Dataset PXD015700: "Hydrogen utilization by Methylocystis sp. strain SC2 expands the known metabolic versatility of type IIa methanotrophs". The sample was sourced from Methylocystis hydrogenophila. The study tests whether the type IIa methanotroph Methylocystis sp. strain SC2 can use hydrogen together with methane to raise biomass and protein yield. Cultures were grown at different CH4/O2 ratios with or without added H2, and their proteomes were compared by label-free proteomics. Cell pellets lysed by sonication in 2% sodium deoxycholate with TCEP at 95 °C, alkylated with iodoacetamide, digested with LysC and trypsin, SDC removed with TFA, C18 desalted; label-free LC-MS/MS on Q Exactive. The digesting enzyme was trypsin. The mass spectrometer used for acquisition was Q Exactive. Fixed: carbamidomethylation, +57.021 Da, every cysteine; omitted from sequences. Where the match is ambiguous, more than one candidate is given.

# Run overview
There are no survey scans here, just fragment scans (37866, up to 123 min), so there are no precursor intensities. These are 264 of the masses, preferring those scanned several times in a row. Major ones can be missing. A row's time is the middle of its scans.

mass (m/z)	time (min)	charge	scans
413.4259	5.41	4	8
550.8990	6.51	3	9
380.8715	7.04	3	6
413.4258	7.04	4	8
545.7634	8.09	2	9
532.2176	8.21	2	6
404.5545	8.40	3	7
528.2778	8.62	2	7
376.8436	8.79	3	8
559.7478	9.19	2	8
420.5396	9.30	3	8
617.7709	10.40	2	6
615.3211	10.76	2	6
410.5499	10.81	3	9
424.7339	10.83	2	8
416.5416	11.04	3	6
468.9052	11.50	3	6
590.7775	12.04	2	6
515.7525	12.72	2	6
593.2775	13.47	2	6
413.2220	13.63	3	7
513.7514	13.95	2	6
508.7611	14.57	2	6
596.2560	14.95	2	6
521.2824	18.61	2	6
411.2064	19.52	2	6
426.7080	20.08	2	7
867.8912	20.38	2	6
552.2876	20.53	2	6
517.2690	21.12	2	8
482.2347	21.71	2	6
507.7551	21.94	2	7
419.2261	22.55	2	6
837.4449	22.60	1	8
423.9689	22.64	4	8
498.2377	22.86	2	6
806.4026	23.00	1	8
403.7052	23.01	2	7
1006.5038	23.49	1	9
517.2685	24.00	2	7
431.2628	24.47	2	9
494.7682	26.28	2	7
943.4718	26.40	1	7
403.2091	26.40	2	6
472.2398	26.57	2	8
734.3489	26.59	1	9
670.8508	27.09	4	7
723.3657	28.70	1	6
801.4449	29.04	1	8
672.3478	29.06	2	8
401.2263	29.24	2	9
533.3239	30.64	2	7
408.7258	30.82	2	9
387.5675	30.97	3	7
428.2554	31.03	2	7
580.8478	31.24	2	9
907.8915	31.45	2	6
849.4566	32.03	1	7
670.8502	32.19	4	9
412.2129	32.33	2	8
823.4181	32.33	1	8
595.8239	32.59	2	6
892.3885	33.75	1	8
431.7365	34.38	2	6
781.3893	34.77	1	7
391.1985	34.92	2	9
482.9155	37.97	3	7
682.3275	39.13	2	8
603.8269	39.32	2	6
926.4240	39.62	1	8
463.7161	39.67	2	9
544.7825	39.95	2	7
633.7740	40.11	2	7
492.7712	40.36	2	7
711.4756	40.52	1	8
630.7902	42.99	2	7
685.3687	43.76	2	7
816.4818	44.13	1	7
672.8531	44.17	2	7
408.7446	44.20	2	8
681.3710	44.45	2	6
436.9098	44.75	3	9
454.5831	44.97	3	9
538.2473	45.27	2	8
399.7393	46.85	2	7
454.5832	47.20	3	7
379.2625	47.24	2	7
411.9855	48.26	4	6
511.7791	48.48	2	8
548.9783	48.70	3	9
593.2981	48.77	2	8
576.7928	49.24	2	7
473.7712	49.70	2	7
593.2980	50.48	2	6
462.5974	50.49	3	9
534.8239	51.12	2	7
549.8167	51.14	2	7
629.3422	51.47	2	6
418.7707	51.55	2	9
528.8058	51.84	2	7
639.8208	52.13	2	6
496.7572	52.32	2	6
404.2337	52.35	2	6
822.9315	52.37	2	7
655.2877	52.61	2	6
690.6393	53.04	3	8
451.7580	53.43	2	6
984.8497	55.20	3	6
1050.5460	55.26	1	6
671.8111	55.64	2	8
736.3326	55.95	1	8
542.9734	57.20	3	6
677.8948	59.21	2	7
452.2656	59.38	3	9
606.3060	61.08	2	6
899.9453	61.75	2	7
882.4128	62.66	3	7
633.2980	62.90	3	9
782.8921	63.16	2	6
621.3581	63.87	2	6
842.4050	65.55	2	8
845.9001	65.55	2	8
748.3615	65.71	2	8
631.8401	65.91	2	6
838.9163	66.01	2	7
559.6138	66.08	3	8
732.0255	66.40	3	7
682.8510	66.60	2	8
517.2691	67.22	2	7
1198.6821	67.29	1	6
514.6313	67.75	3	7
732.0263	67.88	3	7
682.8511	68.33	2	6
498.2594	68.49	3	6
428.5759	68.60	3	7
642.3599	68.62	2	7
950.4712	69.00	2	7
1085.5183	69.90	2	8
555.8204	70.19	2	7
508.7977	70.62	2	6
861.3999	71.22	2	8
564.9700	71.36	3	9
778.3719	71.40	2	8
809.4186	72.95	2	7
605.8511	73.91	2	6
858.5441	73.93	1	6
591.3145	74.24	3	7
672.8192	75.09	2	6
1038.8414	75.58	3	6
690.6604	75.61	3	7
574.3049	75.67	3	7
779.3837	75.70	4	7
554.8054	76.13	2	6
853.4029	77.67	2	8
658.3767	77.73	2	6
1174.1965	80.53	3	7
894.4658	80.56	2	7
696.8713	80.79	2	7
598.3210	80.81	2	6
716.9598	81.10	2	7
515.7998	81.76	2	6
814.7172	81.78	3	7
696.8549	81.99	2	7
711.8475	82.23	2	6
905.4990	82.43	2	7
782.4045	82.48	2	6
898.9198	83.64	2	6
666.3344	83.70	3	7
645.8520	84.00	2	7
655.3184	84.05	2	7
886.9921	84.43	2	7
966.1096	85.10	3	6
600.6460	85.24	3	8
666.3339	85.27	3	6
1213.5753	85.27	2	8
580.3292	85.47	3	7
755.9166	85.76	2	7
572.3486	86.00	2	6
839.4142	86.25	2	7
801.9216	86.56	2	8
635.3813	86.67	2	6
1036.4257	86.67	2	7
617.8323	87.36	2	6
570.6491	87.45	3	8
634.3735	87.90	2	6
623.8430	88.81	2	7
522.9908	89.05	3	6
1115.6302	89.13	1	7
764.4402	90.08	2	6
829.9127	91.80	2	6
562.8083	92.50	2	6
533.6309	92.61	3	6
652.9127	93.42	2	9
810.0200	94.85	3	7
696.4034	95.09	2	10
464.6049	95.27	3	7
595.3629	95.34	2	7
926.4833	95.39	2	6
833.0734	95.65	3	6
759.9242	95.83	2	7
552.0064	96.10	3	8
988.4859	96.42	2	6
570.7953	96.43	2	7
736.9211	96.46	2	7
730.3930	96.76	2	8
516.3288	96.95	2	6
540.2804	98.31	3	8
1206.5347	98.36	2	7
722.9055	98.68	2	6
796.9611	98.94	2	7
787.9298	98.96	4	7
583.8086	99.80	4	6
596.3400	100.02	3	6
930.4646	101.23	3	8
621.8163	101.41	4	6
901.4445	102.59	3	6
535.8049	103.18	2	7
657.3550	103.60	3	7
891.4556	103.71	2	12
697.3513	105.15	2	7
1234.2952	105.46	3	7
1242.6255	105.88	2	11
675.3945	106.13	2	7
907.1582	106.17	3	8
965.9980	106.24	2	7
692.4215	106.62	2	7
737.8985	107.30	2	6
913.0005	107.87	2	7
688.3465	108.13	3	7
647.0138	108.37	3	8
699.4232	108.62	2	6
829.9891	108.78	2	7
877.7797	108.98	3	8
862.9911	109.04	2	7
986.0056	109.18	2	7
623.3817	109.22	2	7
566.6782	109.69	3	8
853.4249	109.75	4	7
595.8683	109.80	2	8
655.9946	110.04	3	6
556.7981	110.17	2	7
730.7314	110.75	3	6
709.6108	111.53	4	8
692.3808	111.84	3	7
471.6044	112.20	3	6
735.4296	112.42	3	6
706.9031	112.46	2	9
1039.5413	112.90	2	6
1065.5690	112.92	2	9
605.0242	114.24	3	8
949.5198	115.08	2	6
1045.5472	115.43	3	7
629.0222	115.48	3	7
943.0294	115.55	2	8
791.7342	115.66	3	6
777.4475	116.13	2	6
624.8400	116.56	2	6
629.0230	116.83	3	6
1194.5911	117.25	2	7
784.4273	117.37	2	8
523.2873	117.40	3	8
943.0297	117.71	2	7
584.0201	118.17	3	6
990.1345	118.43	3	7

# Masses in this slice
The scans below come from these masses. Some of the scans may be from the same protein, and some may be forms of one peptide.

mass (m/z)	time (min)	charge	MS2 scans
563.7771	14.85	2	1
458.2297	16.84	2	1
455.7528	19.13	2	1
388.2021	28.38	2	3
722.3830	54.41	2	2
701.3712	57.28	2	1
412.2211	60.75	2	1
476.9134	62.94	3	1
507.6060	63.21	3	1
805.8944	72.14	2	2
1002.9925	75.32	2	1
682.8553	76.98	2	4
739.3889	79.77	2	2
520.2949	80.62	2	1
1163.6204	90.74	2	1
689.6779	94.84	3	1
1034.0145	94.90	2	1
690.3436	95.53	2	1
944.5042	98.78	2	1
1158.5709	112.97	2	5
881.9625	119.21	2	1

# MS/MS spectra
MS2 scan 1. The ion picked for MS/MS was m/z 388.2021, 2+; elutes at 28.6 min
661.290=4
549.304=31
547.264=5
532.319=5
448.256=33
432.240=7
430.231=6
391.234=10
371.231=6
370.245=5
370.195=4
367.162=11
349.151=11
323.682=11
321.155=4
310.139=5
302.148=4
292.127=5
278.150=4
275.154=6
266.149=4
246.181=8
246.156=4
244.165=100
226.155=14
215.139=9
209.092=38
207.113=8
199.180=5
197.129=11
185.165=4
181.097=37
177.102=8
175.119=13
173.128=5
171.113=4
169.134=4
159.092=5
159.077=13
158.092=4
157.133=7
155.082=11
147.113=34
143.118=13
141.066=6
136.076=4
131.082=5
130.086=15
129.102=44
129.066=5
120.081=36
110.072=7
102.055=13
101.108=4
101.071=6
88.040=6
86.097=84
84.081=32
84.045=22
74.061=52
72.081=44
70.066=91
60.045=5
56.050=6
Candidates, best first:
1. EPTGFPK, almost certain
From: Catalase (EHO51_12480, A0A3G8M6V1, Methylocystis rosea)
Peak identities: y2 244.17; Imm-P 70.07; Imm-T 74.06; y1-H2O 129.10; b2-H2O 209.09; Imm-F 120.08; y1 147.11; y4 448.26; Imm-K-NH3 84.08; y5 549.30; Imm-E-H2O 84.05; y1-NH3 130.09; y2-H2O 226.16; a1 102.06; int(TG) 159.08; b4-H2O 367.16; y6^2 323.68; y3 391.23; y5^2 275.15; int(TG-H2O) 141.07; int(TG-CO) 131.08; b3-H2O 310.14; y5-H2O^2 266.15; int(GFP) 302.15; Imm-K 101.11

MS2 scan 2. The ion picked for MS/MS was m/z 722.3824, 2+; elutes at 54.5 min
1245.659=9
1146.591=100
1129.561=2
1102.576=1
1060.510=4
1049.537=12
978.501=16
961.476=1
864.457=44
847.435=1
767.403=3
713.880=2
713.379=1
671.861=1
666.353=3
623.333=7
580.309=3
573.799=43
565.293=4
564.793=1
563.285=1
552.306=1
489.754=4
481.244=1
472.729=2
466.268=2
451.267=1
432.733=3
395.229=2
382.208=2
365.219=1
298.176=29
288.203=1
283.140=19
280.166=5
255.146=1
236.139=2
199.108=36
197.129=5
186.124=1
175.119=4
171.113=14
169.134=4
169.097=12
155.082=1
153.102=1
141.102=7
Candidates, best first:
1. TPVPANPTTNYLR, almost certain
From: Catalase (EHO51_12480, A0A3G8M6V1, Methylocystis rosea)
Peak identities: y10 1146.59; y7 864.46; y10^2 573.80; b2 199.11; b3 298.18; int(PAN) 283.14; y8 978.50; a2 171.11; int(PA) 169.10; y9 1049.54; y11 1245.66; y11^2 623.33; int(PA-CO) 141.10; int(PV) 197.13; b3-H2O 280.17; y8^2 489.75; int(PV-CO) 169.13; y1 175.12; y6 767.40; b6 580.31; y7^2 432.73; y5 666.35; b4 395.23; y10-NH3 1129.56; b5 466.27; int(VPAN) 382.21; p-H2O^2 M+1 713.88; y7-NH3 847.44; int(PVPA) 365.22; y12^2 671.86; y10-H2O^2 564.79; p-H2O^2 713.38; y2 288.20; y3 451.27; y8-NH3 961.48; y8-NH3^2 481.24; b6-NH3 563.29

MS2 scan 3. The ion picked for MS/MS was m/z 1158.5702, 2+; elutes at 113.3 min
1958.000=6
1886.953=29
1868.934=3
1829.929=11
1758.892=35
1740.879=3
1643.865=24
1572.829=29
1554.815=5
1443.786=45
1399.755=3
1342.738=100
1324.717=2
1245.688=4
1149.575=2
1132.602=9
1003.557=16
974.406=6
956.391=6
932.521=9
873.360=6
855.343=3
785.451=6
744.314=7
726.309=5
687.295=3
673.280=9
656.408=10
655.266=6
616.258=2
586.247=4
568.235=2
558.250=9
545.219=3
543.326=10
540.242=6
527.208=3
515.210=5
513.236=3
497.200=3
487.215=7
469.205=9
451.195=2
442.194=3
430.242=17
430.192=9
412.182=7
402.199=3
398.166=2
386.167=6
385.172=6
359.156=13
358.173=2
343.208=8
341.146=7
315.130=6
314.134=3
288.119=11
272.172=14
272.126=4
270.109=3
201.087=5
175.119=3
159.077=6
Candidates, best first: unknown

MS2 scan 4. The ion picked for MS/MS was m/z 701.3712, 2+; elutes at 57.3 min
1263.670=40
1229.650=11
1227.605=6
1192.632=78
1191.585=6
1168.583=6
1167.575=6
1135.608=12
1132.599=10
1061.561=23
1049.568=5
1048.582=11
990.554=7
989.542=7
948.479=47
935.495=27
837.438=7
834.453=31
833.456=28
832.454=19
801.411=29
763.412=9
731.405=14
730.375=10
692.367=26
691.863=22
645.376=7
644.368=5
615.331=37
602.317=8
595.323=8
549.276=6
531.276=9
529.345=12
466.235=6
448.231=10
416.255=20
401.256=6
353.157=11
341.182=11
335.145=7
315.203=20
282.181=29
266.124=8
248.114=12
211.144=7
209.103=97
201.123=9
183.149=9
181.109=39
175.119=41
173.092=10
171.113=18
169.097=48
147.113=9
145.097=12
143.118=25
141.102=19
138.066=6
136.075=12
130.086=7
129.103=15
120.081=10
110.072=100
Candidates, best first:
1. ATPALFAQADTPAK, almost certain
From: Endonuclease III (nth, A0A3G8M1A3, Methylocystis rosea)
Peak identities: y9 948.48; y12^2 615.33; y8 801.41; int(PAL) 282.18; p-H2O^2 692.37; y10 1061.56; y4 416.26; y3 315.20; y1-H2O 129.10; a2 145.10; b4 341.18; y12 1229.65; Imm-F 120.08; y7 730.38; y11 1132.60; b2 173.09; y5 531.28; y1 147.11; y2-NH3 201.12; y6 602.32; y1-NH3 130.09; b12-NH3 M+1 1168.58; b12-NH3 1167.58; y9-NH3^2 466.24

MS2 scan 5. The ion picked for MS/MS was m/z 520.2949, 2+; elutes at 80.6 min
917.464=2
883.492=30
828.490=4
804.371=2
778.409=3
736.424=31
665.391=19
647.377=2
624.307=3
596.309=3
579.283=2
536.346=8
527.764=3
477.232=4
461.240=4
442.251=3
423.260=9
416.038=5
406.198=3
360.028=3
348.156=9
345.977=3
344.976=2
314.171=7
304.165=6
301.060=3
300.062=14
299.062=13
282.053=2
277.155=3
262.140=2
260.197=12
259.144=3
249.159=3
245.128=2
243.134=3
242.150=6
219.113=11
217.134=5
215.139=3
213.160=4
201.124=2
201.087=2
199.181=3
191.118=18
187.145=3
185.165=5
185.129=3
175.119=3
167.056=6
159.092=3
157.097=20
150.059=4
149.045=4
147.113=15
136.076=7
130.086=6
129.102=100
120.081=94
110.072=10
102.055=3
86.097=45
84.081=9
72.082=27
Candidates, best first:
1. GVFAELYLK, almost certain
From: Transporter substrate-binding domain-containing protein (F7D13_14805, A0ABX6ELF6, Methylocystis rosea)
Peak identities: a2 129.10; Imm-F 120.08; Imm-L/I 86.10; y6 736.42; y7 883.49; Imm-V 72.08; b2 157.10; y5 665.39; int(FA-CO) 191.12; y1 147.11; y2 260.20; int(FA) 219.11; int(FAE) 348.16; y3 423.26; Imm-K-NH3 84.08; y4 536.35; Imm-Y 136.08; int(AEL) 314.17; y1-NH3 130.09; b3 304.17; int(FAEL) 461.24; int(AELY) 477.23; int(ELY) 406.20; Imm-E 102.06; int(EL) 243.13; int(EL-CO) 215.14; int(LY) 277.16; int(LY-CO) 249.16; y7^2 442.25; y5-H2O 647.38; int(AE) 201.09

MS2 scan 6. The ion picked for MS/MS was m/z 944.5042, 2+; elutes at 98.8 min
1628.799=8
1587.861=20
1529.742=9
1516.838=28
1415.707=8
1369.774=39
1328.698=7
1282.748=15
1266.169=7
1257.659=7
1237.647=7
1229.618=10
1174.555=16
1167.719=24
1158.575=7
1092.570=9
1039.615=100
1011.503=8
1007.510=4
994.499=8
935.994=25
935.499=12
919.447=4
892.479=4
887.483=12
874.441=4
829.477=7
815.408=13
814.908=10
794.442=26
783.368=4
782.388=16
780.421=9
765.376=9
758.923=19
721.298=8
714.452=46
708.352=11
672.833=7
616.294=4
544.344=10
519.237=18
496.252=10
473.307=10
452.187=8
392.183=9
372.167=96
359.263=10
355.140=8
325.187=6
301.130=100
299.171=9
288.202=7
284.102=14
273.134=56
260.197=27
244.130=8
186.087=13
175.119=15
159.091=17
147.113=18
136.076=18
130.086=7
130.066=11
Candidates, best first:
1. NWAFSDKPLDGLANVLK, almost certain
From: DsbA family protein (EHO51_09600, A0A3G8M4X5, Methylocystis rosea)
Peak identities: y10 1039.62; b2 301.13; b3 372.17; a2 273.13; y7 714.45; y13 1369.77; y14 1516.84; y2 260.20; y15^2 794.44; p-NH3^2 935.99; y11 1167.72; y15 1587.86; y14^2 758.92; y1 147.11; b4 519.24; Imm-W 159.09; b10 1174.56; y12 1282.75; b2-NH3 284.10; int(AN) 186.09; b15^2 M+1 815.41; y16^2 887.48; p-H2O^2 935.50; b13^2 708.35; y5 544.34; y3 359.26; y4 473.31; b15^2 814.91; b14 1529.74; int(LAN) 299.17; b14^2 765.38; b6 721.30; b15 1628.80; b13 1415.71; b3-NH3 355.14; int(DK) 244.13; y8 829.48; b12^2 672.83; y1-NH3 130.09; b11^2 616.29

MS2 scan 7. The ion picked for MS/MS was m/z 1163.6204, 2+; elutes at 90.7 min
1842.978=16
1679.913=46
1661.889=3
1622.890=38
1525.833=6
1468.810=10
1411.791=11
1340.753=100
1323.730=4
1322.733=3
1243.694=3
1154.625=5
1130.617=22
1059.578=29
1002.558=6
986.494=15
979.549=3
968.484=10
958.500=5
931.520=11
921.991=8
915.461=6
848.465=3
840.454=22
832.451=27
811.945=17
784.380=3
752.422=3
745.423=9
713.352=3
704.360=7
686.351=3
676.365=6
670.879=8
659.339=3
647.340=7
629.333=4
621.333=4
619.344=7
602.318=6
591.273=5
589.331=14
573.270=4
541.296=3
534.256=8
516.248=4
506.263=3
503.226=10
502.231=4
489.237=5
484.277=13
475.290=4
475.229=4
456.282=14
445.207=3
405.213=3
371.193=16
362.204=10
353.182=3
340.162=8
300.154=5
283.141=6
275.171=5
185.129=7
Candidates, best first:
1. ALEGLYGPGGAPLAGAVSGVNLSGAK, almost certain
From: Iron-sulfur cluster carrier protein (EHO51_06475, A0A3G8M5G9, Methylocystis rosea)
Peak identities: y15 1340.75; y20 1679.91; y19 1622.89; y12 1059.58; y9 832.45; y13 1130.62; y20^2 840.45; y19^2 811.95; y21 1842.98; b4 371.19; b11 986.49; y6 589.33; a5 456.28; b5 484.28; y16 1411.79; y10 931.52; y17 1468.81; y4 362.20; b11-H2O 968.48; y8 745.42; y15^2 670.88; y21^2 921.99; b2 185.13; b6 647.34; a6 619.34; b7 704.36; y18 1525.83; b10 915.46; int(PGGA) 283.14; y11 1002.56; a7 676.37; p-H2O^2 1154.63; int(LEG) 300.15; y3 275.17; a11 958.50; y5 475.29; y15-NH3 1323.73; b6-H2O 629.33; b7-H2O 686.35; b4-H2O 353.18; y14 1243.69; y15-H2O 1322.73; y20-H2O 1661.89

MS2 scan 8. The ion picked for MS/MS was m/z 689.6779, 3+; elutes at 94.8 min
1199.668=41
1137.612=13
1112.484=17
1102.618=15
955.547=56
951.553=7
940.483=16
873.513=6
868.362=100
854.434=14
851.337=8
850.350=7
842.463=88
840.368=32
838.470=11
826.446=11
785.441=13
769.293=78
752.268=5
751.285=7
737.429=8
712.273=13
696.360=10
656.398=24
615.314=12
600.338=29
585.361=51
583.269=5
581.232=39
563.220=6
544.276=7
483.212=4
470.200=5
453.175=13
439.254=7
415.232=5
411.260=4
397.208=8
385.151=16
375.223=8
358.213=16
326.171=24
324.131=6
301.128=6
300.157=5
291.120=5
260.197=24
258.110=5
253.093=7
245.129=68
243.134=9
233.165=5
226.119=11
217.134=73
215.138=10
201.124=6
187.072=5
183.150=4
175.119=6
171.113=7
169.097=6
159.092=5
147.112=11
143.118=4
Candidates, best first:
1. HDAEQMGVPFLGEAPLDIK, almost certain
From: Iron-sulfur cluster carrier protein (EHO51_06475, A0A3G8M5G9, Methylocystis rosea)
Peak identities: b8 868.36; y8 842.46; b7 769.29; int(PF-CO) 217.13; int(PF) 245.13; y9 955.55; y5 585.36; y11 1199.67; b5 581.23; a8 840.37; y11^2 600.34; y2 260.20; int(PLD) 326.17; y6 656.40; b10 1112.48; int(PFL) 358.21; b7^2 385.15; y10 1102.62; b6 712.27; b4 453.18; y7 785.44; int(PFLGEA) 615.31; y1 147.11; b8-NH3 851.34; y3 375.22; int(APLD) 397.21; b8-H2O 850.35; int(LG) 171.11; b2 253.09; int(PLDI) 439.25; int(PFLGE) 544.28; b7-H2O 751.29; int(AP) 169.10; b3 324.13; b5-H2O 563.22; int(EQ) 258.11; int(LGE) 300.16; b5^2 291.12; b7-NH3 752.27; int(PFLG) 415.23; int(DA) 187.07; b9^2 483.21; int(LG-CO) 143.12

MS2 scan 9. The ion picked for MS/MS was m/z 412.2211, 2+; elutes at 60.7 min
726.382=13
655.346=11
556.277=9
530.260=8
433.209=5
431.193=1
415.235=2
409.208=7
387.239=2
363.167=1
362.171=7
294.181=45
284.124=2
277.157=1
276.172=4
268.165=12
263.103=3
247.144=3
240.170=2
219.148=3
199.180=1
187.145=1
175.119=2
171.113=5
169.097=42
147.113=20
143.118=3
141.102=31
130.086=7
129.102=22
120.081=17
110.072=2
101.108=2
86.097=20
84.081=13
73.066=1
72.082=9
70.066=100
Candidates, best first:
1. PAVFDFK, almost certain
From: Catalase (EHO51_12480, A0A3G8M6V1, Methylocystis rosea)
Peak identities: Imm-P 70.07; y2 294.18; b2 169.10; a2 141.10; y1-H2O 129.10; y1 147.11; Imm-F 120.08; y6 726.38; Imm-K-NH3 84.08; b3 268.17; y5 655.35; Imm-V 72.08; y4 556.28; b5 530.26; int(VFD) 362.17; y1-NH3 130.09; y3 409.21; int(AV) 171.11; int(AVFD) 433.21; y2-H2O 276.17; int(AV-CO) 143.12; int(FD) 263.10; int(VF-CO) 219.15; int(VF) 247.14; Imm-K 101.11; a4 387.24; b4 415.24; a3 240.17; y2-NH3 277.16

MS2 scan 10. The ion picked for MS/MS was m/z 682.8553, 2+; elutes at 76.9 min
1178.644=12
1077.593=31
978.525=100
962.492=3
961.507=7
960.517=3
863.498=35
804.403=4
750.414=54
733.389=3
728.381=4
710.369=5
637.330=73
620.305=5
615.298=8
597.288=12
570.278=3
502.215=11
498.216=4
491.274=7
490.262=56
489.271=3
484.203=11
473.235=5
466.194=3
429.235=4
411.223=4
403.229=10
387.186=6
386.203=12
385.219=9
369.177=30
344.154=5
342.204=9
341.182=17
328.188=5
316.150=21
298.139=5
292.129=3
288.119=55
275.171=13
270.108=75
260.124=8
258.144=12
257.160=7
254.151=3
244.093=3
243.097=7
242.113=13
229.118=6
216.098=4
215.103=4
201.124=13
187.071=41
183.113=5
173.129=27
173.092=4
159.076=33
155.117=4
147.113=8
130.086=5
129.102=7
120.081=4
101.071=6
Candidates, best first:
1. DATVDLLFSQQK, almost certain
From: DsbA family protein (EHO51_09600, A0A3G8M4X5, Methylocystis rosea)
Peak identities: y8 978.53; b3-H2O 270.11; y5 637.33; y4 490.26; b3 288.12; y6 750.41; b2 187.07; y7 863.50; a2 159.08; y9 1077.59; b4-H2O 369.18; int(TV-CO) 173.13; int(TVD) 316.15; y2 275.17; int(TV) 201.12; y2-NH3 258.14; y3-NH3 386.20; b6-H2O 597.29; y10 1178.64; b5-H2O 484.20; b5 502.22; y3 403.23; int(DLL) 342.20; y3-H2O 385.22; b6 615.30; y1 147.11; a3 260.12; y2-H2O 257.16; y8-NH3 961.51; y1-H2O 129.10; Imm-Q 101.07; b4 387.19; int(DL) 229.12; int(VDL) 328.19; y5-NH3 620.31; int(TVD-H2O) 298.14; b7-H2O 710.37; int(TV-H2O) 183.11; int(SQQ) 344.15; y1-NH3 130.09; y4-NH3 473.24; int(AT) 173.09; Imm-F 120.08; b7 728.38; int(VD) 215.10; int(SQ) 216.10; int(TVDL) 429.24; int(DLLF) 489.27; y8-H2O 960.52; y6-NH3 733.39

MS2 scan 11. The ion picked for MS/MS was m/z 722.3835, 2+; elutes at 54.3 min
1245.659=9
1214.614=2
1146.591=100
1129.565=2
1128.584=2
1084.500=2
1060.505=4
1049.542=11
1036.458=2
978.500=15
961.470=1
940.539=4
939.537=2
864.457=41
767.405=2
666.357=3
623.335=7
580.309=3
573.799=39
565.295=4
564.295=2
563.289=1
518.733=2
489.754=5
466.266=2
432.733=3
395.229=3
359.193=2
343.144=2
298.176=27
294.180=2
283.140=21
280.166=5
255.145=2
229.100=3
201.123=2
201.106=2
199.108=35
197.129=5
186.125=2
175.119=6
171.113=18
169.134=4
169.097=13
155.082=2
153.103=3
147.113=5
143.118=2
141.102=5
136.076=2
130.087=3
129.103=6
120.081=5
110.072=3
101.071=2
The same precursor as scan 2 and at about the same time. The peaks in common include scan 2's y7^2, y8, y8^2, y9, y10, y10^2, y11 and y11^2.
Candidates, best first:
1. TPVPANPTTNYLR, almost certain
From: Catalase (EHO51_12480, A0A3G8M6V1, Methylocystis rosea)
Peak identities: y10 1146.59; y7 864.46; y10^2 573.80; b2 199.11; b3 298.18; int(PAN) 283.14; a2 171.11; y8 978.50; int(PA) 169.10; y9 1049.54; y11 1245.66; y11^2 623.34; y1 175.12; int(PA-CO) 141.10; b3-H2O 280.17; y8^2 489.75; int(PV) 197.13; int(PV-CO) 169.13; b4 395.23; y7^2 432.73; b6 580.31; y5 666.36; b5 466.27; Imm-Y 136.08; y6 767.41; y10-H2O 1128.58; int(PVP) 294.18; y10-NH3 1129.57; y8-NH3 961.47

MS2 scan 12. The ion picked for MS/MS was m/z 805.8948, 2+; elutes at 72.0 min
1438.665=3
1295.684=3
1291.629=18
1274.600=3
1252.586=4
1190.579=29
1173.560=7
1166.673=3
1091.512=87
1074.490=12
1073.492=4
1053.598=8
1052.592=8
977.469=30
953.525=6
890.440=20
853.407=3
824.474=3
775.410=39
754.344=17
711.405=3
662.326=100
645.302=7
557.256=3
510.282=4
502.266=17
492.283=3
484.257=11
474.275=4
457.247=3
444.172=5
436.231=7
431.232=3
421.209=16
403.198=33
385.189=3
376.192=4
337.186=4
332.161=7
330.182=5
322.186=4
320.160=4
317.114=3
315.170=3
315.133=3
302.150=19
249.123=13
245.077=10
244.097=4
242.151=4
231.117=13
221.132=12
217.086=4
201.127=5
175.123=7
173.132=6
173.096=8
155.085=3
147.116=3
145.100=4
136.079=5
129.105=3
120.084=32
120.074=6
Candidates, best first:
1. ATFTVNSDIPP[+15.9949]NYR, less likely
2. ATFTVNSDIP[+15.9949]PNYR, less likely
These differ only in where the modification sits.
From: Catalase (EHO51_12480, A0A3G8M6V1, Methylocystis rosea), if the peptide is right
Peak identities (first sequence): y5 662.33; y9 1091.51; y6 775.41; b4-H2O 403.20; y8 977.47; y10 1190.58; y7 890.44; b3-H2O 302.15; y11 1291.63; b5-H2O 502.27; b4 421.21; int(TF) 249.12; y9-NH3 1074.49; y5-NH3 645.30; y10-NH3 1173.56; y9-H2O 1073.49; b3 320.16; y11-NH3 1274.60

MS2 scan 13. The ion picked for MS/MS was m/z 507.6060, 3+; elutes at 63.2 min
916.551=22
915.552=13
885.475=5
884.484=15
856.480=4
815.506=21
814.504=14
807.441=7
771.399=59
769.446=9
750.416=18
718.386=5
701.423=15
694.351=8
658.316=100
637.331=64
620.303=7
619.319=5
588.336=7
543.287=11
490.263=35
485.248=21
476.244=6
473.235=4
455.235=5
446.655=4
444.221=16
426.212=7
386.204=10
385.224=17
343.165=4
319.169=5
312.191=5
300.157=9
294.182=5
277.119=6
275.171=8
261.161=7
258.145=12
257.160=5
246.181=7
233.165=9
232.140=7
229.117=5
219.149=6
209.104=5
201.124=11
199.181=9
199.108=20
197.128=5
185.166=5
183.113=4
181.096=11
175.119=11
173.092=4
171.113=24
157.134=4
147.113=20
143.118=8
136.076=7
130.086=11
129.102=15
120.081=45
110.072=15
Compared with scan 10, the neutral mass is about 156.10 Da heavier. Shared peaks include that scan's y1, y2, y4, y5 and y6. Shifted by that mass: that scan's b3 to 444.22 (b4 here), b4 to 543.29 (b5 here), b5 to 658.32 (b6 here), b6 to 771.40 (b7 here), b7 to 884.48 (b8 here).
Candidates, best first:
1. RDATVDLLFSQQK, almost certain
From: DsbA family protein (EHO51_09600, A0A3G8M4X5, Methylocystis rosea)
Peak identities: b6 658.32; y5 637.33; b7 771.40; Imm-F 120.08; y4 490.26; y1 147.11; y6 750.42; b4 444.22; y1-H2O 129.10; b8 884.48; y2-NH3 258.15; int(TV) 201.12; b5 543.29; y1-NH3 130.09; b7^2 386.20; int(LF-CO) 233.17; y2 275.17; y5-NH3 620.30; b4-H2O 426.21; int(LF) 261.16; y5^2 319.17; y5-H2O 619.32; y2-H2O 257.16; int(DL) 229.12; y4-NH3 473.24; int(AT) 173.09; int(TV-H2O) 183.11

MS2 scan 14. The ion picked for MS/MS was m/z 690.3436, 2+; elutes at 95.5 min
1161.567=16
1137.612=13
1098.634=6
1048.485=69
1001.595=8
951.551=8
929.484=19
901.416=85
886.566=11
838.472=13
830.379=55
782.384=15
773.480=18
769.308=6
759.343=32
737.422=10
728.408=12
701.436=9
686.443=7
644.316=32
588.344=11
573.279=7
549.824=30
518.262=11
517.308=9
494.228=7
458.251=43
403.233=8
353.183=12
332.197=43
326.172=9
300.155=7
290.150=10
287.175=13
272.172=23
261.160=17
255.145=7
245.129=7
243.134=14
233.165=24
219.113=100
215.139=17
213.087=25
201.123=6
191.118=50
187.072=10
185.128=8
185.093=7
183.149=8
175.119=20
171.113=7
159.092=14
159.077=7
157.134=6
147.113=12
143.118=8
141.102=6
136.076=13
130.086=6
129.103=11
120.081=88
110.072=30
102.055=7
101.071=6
Candidates, best first:
1. FALFAADADWPR, almost certain
From: Acetate kinase (ackA, A0ABX6ED77, Methylocystis rosea)
Peak identities: b2 219.11; Imm-F 120.08; y8 901.42; y9 1048.49; y7 830.38; a2 191.12; y3 458.25; b3 332.20; y5 644.32; y6 759.34; int(LF-CO) 233.17; y2 272.17; y1 175.12; int(LF) 261.16; y10 1161.57; Imm-W 159.09; int(AD) 187.07; int(FAA) 290.15; int(AL) 185.13; int(ALFA) 403.23; y2-NH3 255.15; y4 573.28; int(AD-CO) 159.08; int(AL-CO) 157.13

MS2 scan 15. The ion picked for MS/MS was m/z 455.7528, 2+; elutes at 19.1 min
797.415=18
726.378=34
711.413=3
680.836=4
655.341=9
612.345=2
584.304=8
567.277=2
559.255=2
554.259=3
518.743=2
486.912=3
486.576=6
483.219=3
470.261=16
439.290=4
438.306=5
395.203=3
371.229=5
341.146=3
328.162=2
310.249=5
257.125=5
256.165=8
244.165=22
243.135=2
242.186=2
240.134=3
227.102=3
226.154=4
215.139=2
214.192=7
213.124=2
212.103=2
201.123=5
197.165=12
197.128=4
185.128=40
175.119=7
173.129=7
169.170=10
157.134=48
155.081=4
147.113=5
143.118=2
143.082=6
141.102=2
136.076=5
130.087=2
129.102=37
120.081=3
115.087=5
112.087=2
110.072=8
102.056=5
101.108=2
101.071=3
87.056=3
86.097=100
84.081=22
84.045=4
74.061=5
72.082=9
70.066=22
Candidates, best first:
1. LAAANPEPK, almost certain
From: Endonuclease III (nth, A0A3G8M1A3, Methylocystis rosea)
Peak identities: Imm-L/I 86.10; a2 157.13; b2 185.13; y1-H2O 129.10; y7 726.38; Imm-P 70.07; Imm-K-NH3 84.08; y2 244.17; y8 797.42; y4 470.26; y6 655.34; b3 256.17; y5 584.30; int(AA) 143.08; int(AA-CO) 115.09; y1 147.11; Imm-E 102.06; int(AAN) 257.13; Imm-E-H2O 84.05; y2-H2O 226.15; Imm-N 87.06; int(PE) 227.10; int(NPE) 341.15; y1-NH3 130.09; Imm-K 101.11; int(NP) 212.10; int(AAAN) 328.16; y5-NH3 567.28

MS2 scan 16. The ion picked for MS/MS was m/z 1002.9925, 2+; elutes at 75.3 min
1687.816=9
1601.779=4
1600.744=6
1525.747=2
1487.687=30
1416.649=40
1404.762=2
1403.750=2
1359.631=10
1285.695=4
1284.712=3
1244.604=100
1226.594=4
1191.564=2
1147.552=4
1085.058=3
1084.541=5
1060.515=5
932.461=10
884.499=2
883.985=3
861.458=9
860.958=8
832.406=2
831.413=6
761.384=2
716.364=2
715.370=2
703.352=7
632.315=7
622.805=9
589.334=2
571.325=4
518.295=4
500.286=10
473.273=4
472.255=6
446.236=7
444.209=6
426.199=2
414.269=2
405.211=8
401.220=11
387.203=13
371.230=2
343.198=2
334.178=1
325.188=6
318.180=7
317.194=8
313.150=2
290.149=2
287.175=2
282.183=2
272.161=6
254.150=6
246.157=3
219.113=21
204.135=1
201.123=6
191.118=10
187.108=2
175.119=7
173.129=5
Candidates, best first:
1. AFVSLAGDPSQTQAWEAAR, almost certain
From: Iron-sulfur cluster carrier protein (EHO51_06475, A0A3G8M5G9, Methylocystis rosea)
Peak identities: y11 1244.60; y13 1416.65; y14 1487.69; b2 219.11; b4-H2O 387.20; y12 1359.63; y8 932.46; b5-H2O 500.29; a2 191.12; y16 1687.82; y11^2 622.81; b4 405.21; y3 317.19; y1 175.12; y6 703.35; b3 318.18; y5 632.32; y4 446.24; y7 831.41; int(SL) 201.12; int(SLA-H2O) 254.15; int(SLA) 272.16; y9 1060.52; int(SL-CO) 173.13; b5 518.30; b6-H2O 571.33; y11-H2O 1226.59; y10 1147.55; y2 246.16; int(VS) 187.11; b8 761.38; b6 589.33; int(VSLA) 371.23; int(PSQ) 313.15; int(FVS) 334.18

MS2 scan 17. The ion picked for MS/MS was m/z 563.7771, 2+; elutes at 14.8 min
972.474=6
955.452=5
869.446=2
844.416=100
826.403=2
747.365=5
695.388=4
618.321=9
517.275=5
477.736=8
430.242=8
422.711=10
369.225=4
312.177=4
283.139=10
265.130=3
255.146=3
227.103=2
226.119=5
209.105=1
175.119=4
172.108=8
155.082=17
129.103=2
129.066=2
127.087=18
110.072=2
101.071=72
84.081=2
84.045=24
Candidates, best first:
1. GPQPETSPTGR, almost certain
From: Plasmid partitioning protein RepA (repA, A0ABX6ENY1, Methylocystis rosea)
Peak identities: y8 844.42; Imm-Q 101.07; Imm-E-H2O 84.05; a2 127.09; b2 155.08; b3 283.14; y8^2 422.71; y6 618.32; y4 430.24; y9-H2O^2 477.74; y9 972.47; y9-NH3 955.45; int(PQ) 226.12; y5 517.28; y7 747.37; y1 175.12; a3 255.15; b3-H2O 265.13; y8-H2O 826.40; int(PE) 227.10

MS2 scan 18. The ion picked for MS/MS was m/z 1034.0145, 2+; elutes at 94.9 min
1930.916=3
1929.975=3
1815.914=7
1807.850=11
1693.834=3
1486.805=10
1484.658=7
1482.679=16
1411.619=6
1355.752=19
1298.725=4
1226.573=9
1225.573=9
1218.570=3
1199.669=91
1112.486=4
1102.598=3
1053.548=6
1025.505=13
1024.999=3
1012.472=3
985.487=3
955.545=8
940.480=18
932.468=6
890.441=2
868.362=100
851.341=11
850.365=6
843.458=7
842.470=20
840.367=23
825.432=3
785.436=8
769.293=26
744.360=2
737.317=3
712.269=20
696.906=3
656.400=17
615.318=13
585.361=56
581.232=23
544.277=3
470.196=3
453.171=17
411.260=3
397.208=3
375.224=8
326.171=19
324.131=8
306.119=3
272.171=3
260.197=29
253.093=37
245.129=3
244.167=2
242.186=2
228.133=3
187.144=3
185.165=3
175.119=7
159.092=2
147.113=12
The same neutral mass as scan 8, in a different charge state and at about the same time. The peaks in common include scan 8's y3, y5, y6, y7, y8, y9, y10 and y11.
Candidates, best first:
1. HDAEQMGVPFLGEAPLDIK, almost certain
From: Iron-sulfur cluster carrier protein (EHO51_06475, A0A3G8M5G9, Methylocystis rosea)
Peak identities: b8 868.36; y11 1199.67; y5 585.36; b2 253.09; y2 260.20; b7 769.29; b5 581.23; a8 840.37; y8 842.47; b6 712.27; int(PLD) 326.17; y13 1355.75; b4 453.17; y6 656.40; b14 1482.68; p-NH3^2 1025.51; int(PFLGEA) 615.32; y1 147.11; b8-NH3 851.34; b17 1807.85; y14 1486.81; b11 M+1 1226.57; b11 1225.57; b3 324.13; y9 955.55; y3 375.22; y7 785.44; b13 1411.62; b8-H2O 850.37; y12 1298.73; b10 1112.49; p-H2O^2 1025.00; y18 1929.98; int(APLD) 397.21; int(PFLGE) 544.28; int(PF) 245.13; y10 1102.60; b3-H2O 306.12; y8-NH3 825.43; y2-H2O 242.19

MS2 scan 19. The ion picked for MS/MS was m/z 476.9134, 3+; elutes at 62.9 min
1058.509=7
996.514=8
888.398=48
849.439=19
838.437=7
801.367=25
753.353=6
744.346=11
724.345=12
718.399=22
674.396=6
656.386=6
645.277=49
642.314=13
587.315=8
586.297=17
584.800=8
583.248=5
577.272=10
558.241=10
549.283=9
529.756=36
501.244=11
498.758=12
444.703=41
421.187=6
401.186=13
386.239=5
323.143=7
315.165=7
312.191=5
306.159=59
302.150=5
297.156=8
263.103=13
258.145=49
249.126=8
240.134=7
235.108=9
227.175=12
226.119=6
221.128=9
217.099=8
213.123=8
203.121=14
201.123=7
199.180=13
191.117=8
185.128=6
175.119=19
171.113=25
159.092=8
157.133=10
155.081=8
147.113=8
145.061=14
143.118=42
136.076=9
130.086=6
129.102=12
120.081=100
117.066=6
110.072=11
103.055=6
Candidates, best first:
1. SGLLGLSGVSHDMR, almost certain
From: Acetate kinase (ackA, A0ABX6ED77, Methylocystis rosea)
Peak identities: y2 306.16; y5 645.28; b3 258.15; y8 888.40; int(GL-CO) 143.12; y8^2 444.70; y10^2 529.76; y7 801.37; int(GL) 171.11; y1 175.12; y11^2 586.30; b2 145.06; y7^2 401.19; int(LL-CO) 199.18; int(LL) 227.18; Imm-H 110.07; y9^2 501.24; y6 744.35; y4 558.24; int(LS) 201.12; y10 1058.51; y5^2 323.14; b3-H2O 240.13; int(GLSG) 315.17; y3 421.19; a2 117.07

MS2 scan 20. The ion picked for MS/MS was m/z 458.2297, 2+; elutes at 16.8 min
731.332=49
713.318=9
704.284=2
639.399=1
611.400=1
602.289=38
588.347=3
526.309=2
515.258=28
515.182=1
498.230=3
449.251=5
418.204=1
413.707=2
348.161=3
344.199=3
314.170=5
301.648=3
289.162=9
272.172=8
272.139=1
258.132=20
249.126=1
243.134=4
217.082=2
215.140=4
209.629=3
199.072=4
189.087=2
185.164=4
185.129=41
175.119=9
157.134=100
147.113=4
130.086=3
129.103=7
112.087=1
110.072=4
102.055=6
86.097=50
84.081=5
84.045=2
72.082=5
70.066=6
Candidates, best first:
1. ALESPENR, almost certain
From: Uncharacterized protein (F7D13_04345, A0ABX6EER8, Methylocystis rosea)
Peak identities: a2 157.13; Imm-L/I 86.10; y6 731.33; b2 185.13; y5 602.29; y4 515.26; y4^2 258.13; y6-H2O 713.32; y2 289.16; y1 175.12; Imm-E 102.06; Imm-P 70.07; b3 314.17; int(LE) 243.13; int(ES-H2O) 199.07; int(LE-CO) 215.14; y4-NH3 498.23; y5^2 301.65; Imm-E-H2O 84.05; y7-H2O^2 413.71; int(ES) 217.08; int(ES-CO) 189.09; y3 418.20; Imm-R-NH3 112.09; y4-H2O^2 249.13

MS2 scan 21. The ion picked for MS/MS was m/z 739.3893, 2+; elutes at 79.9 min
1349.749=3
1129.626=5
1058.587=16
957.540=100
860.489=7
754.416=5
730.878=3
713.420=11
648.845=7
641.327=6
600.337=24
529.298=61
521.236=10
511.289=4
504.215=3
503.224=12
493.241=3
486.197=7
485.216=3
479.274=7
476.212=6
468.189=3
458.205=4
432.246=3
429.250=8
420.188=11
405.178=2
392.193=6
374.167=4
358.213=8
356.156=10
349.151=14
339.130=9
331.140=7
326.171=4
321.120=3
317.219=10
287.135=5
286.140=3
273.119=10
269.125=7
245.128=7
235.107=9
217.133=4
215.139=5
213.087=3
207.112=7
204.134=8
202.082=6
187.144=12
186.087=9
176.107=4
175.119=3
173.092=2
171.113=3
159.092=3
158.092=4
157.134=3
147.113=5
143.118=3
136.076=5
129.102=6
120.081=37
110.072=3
Candidates, best first:
1. FSNATPFLAPDLGK, almost certain
From: Catalase (EHO51_12480, A0A3G8M6V1, Methylocystis rosea)
Peak identities: y9 957.54; y5 529.30; Imm-F 120.08; y6 600.34; y10 1058.59; b3 349.15; b5-H2O 503.22; y7 713.42; b4 420.19; y3 317.22; b5 521.24; int(SNA) 273.12; int(NA) 186.09; b2 235.11; int(PFLA) 429.25; int(PFL) 358.21; y2 204.13; y8 860.49; a2 207.11; y9^2 479.27; int(NAT-H2O) 269.13; int(PF) 245.13; b3-H2O 331.14; a4 392.19; y1-H2O 129.10; int(SN) 202.08; int(PFLAPD) 641.33; y1 147.11; int(NAT) 287.14; y11 1129.63; y5-H2O 511.29; int(PF-CO) 217.13; int(SNAT) 374.17; int(NA-CO) 158.09; int(PDL) 326.17; int(PD) 213.09; int(LG-CO) 143.12; y4 432.25; int(DLG) 286.14; a5 493.24; int(LG) 171.11; p-NH3^2 730.88; int(AT) 173.09

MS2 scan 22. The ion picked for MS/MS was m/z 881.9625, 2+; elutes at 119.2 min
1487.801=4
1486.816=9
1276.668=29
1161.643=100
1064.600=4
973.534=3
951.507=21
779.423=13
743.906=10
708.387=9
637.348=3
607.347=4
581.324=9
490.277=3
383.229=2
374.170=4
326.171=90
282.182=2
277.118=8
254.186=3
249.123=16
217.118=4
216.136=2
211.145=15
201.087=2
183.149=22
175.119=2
Candidates, best first:
1. EFPLDPLATAAFMLAR, almost certain
From: DsbA family protein (EHO51_09600, A0A3G8M4X5, Methylocystis rosea)
Peak identities: y11 1161.64; int(PLD) 326.17; y12 1276.67; int(PL-CO) 183.15; y9 951.51; a2 249.12; int(PL) 211.15; y7 779.42; y14^2 743.91; y14 1486.82; y6 708.39; y11^2 581.32; b2 277.12; int(PLDPLA) 607.35; y10 1064.60; b3 374.17; y5 637.35; y4 490.28; int(PLA) 282.18; y1 175.12; int(PLAT) 383.23

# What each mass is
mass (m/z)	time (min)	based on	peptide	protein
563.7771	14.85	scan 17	GPQPETSPTGR	repA
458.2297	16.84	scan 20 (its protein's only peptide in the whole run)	ALESPENR	Uncharacterized protein (A0ABX6EER8) (rests on one peptide)
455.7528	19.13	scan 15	LAAANPEPK	nth
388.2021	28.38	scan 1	EPTGFPK	Catalase (A0A3G8M6V1)
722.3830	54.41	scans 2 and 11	TPVPANPTTNYLR	Catalase (A0A3G8M6V1)
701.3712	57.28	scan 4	ATPALFAQADTPAK	nth
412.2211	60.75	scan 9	PAVFDFK	Catalase (A0A3G8M6V1)
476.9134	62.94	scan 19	SGLLGLSGVSHDMR	ackA
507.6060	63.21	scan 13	RDATVDLLFSQQK	DsbA family protein (A0A3G8M4X5)
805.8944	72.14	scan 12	ATFTVNSDIPP[+15.9949]NYR (only a guess)	Catalase (A0A3G8M6V1), if the peptide is right
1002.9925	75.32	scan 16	AFVSLAGDPSQTQAWEAAR	Iron-sulfur cluster carrier protein (A0A3G8M5G9)
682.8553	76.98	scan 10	DATVDLLFSQQK	DsbA family protein (A0A3G8M4X5)
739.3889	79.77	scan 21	FSNATPFLAPDLGK	Catalase (A0A3G8M6V1)
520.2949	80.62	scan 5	GVFAELYLK	Transporter substrate-binding domain-containing protein (A0ABX6ELF6)
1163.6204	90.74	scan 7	ALEGLYGPGGAPLAGAVSGVNLSGAK	Iron-sulfur cluster carrier protein (A0A3G8M5G9)
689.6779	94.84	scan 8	HDAEQMGVPFLGEAPLDIK	Iron-sulfur cluster carrier protein (A0A3G8M5G9)
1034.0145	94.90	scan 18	HDAEQMGVPFLGEAPLDIK	Iron-sulfur cluster carrier protein (A0A3G8M5G9)
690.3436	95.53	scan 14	FALFAADADWPR	ackA
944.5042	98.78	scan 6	NWAFSDKPLDGLANVLK	DsbA family protein (A0A3G8M4X5)
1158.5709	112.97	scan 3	unknown	-
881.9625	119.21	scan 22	EFPLDPLATAAFMLAR	DsbA family protein (A0A3G8M4X5)

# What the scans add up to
- Scans 1, 2, 9, 11 and 21: 4 peptides of Catalase (EHO51_12480, A0A3G8M6V1, Methylocystis rosea). These scans cover residues 184-197, 319-331, 345-351 and 438-444 of its 447 residues. Scan 12 may belong here too.
- Scans 4 and 15: 2 peptides of Endonuclease III (nth, A0A3G8M1A3, Methylocystis rosea). These scans cover residues 36-44 and 73-86 of its 233 residues.
- Scans 6, 10, 13 and 22: 4 peptides of DsbA family protein (EHO51_09600, A0A3G8M4X5, Methylocystis rosea). These scans cover residues 99-114 and 120-149 of its 217 residues.
- Scans 7, 8, 16 and 18: 3 peptides of Iron-sulfur cluster carrier protein (EHO51_06475, A0A3G8M5G9, Methylocystis rosea). These scans cover residues 10-54 and 311-329 of its 378 residues.
- Scans 14 and 19: 2 peptides of Acetate kinase (ackA, A0ABX6ED77, Methylocystis rosea). These scans cover residues 17-28 and 269-282 of its 395 residues.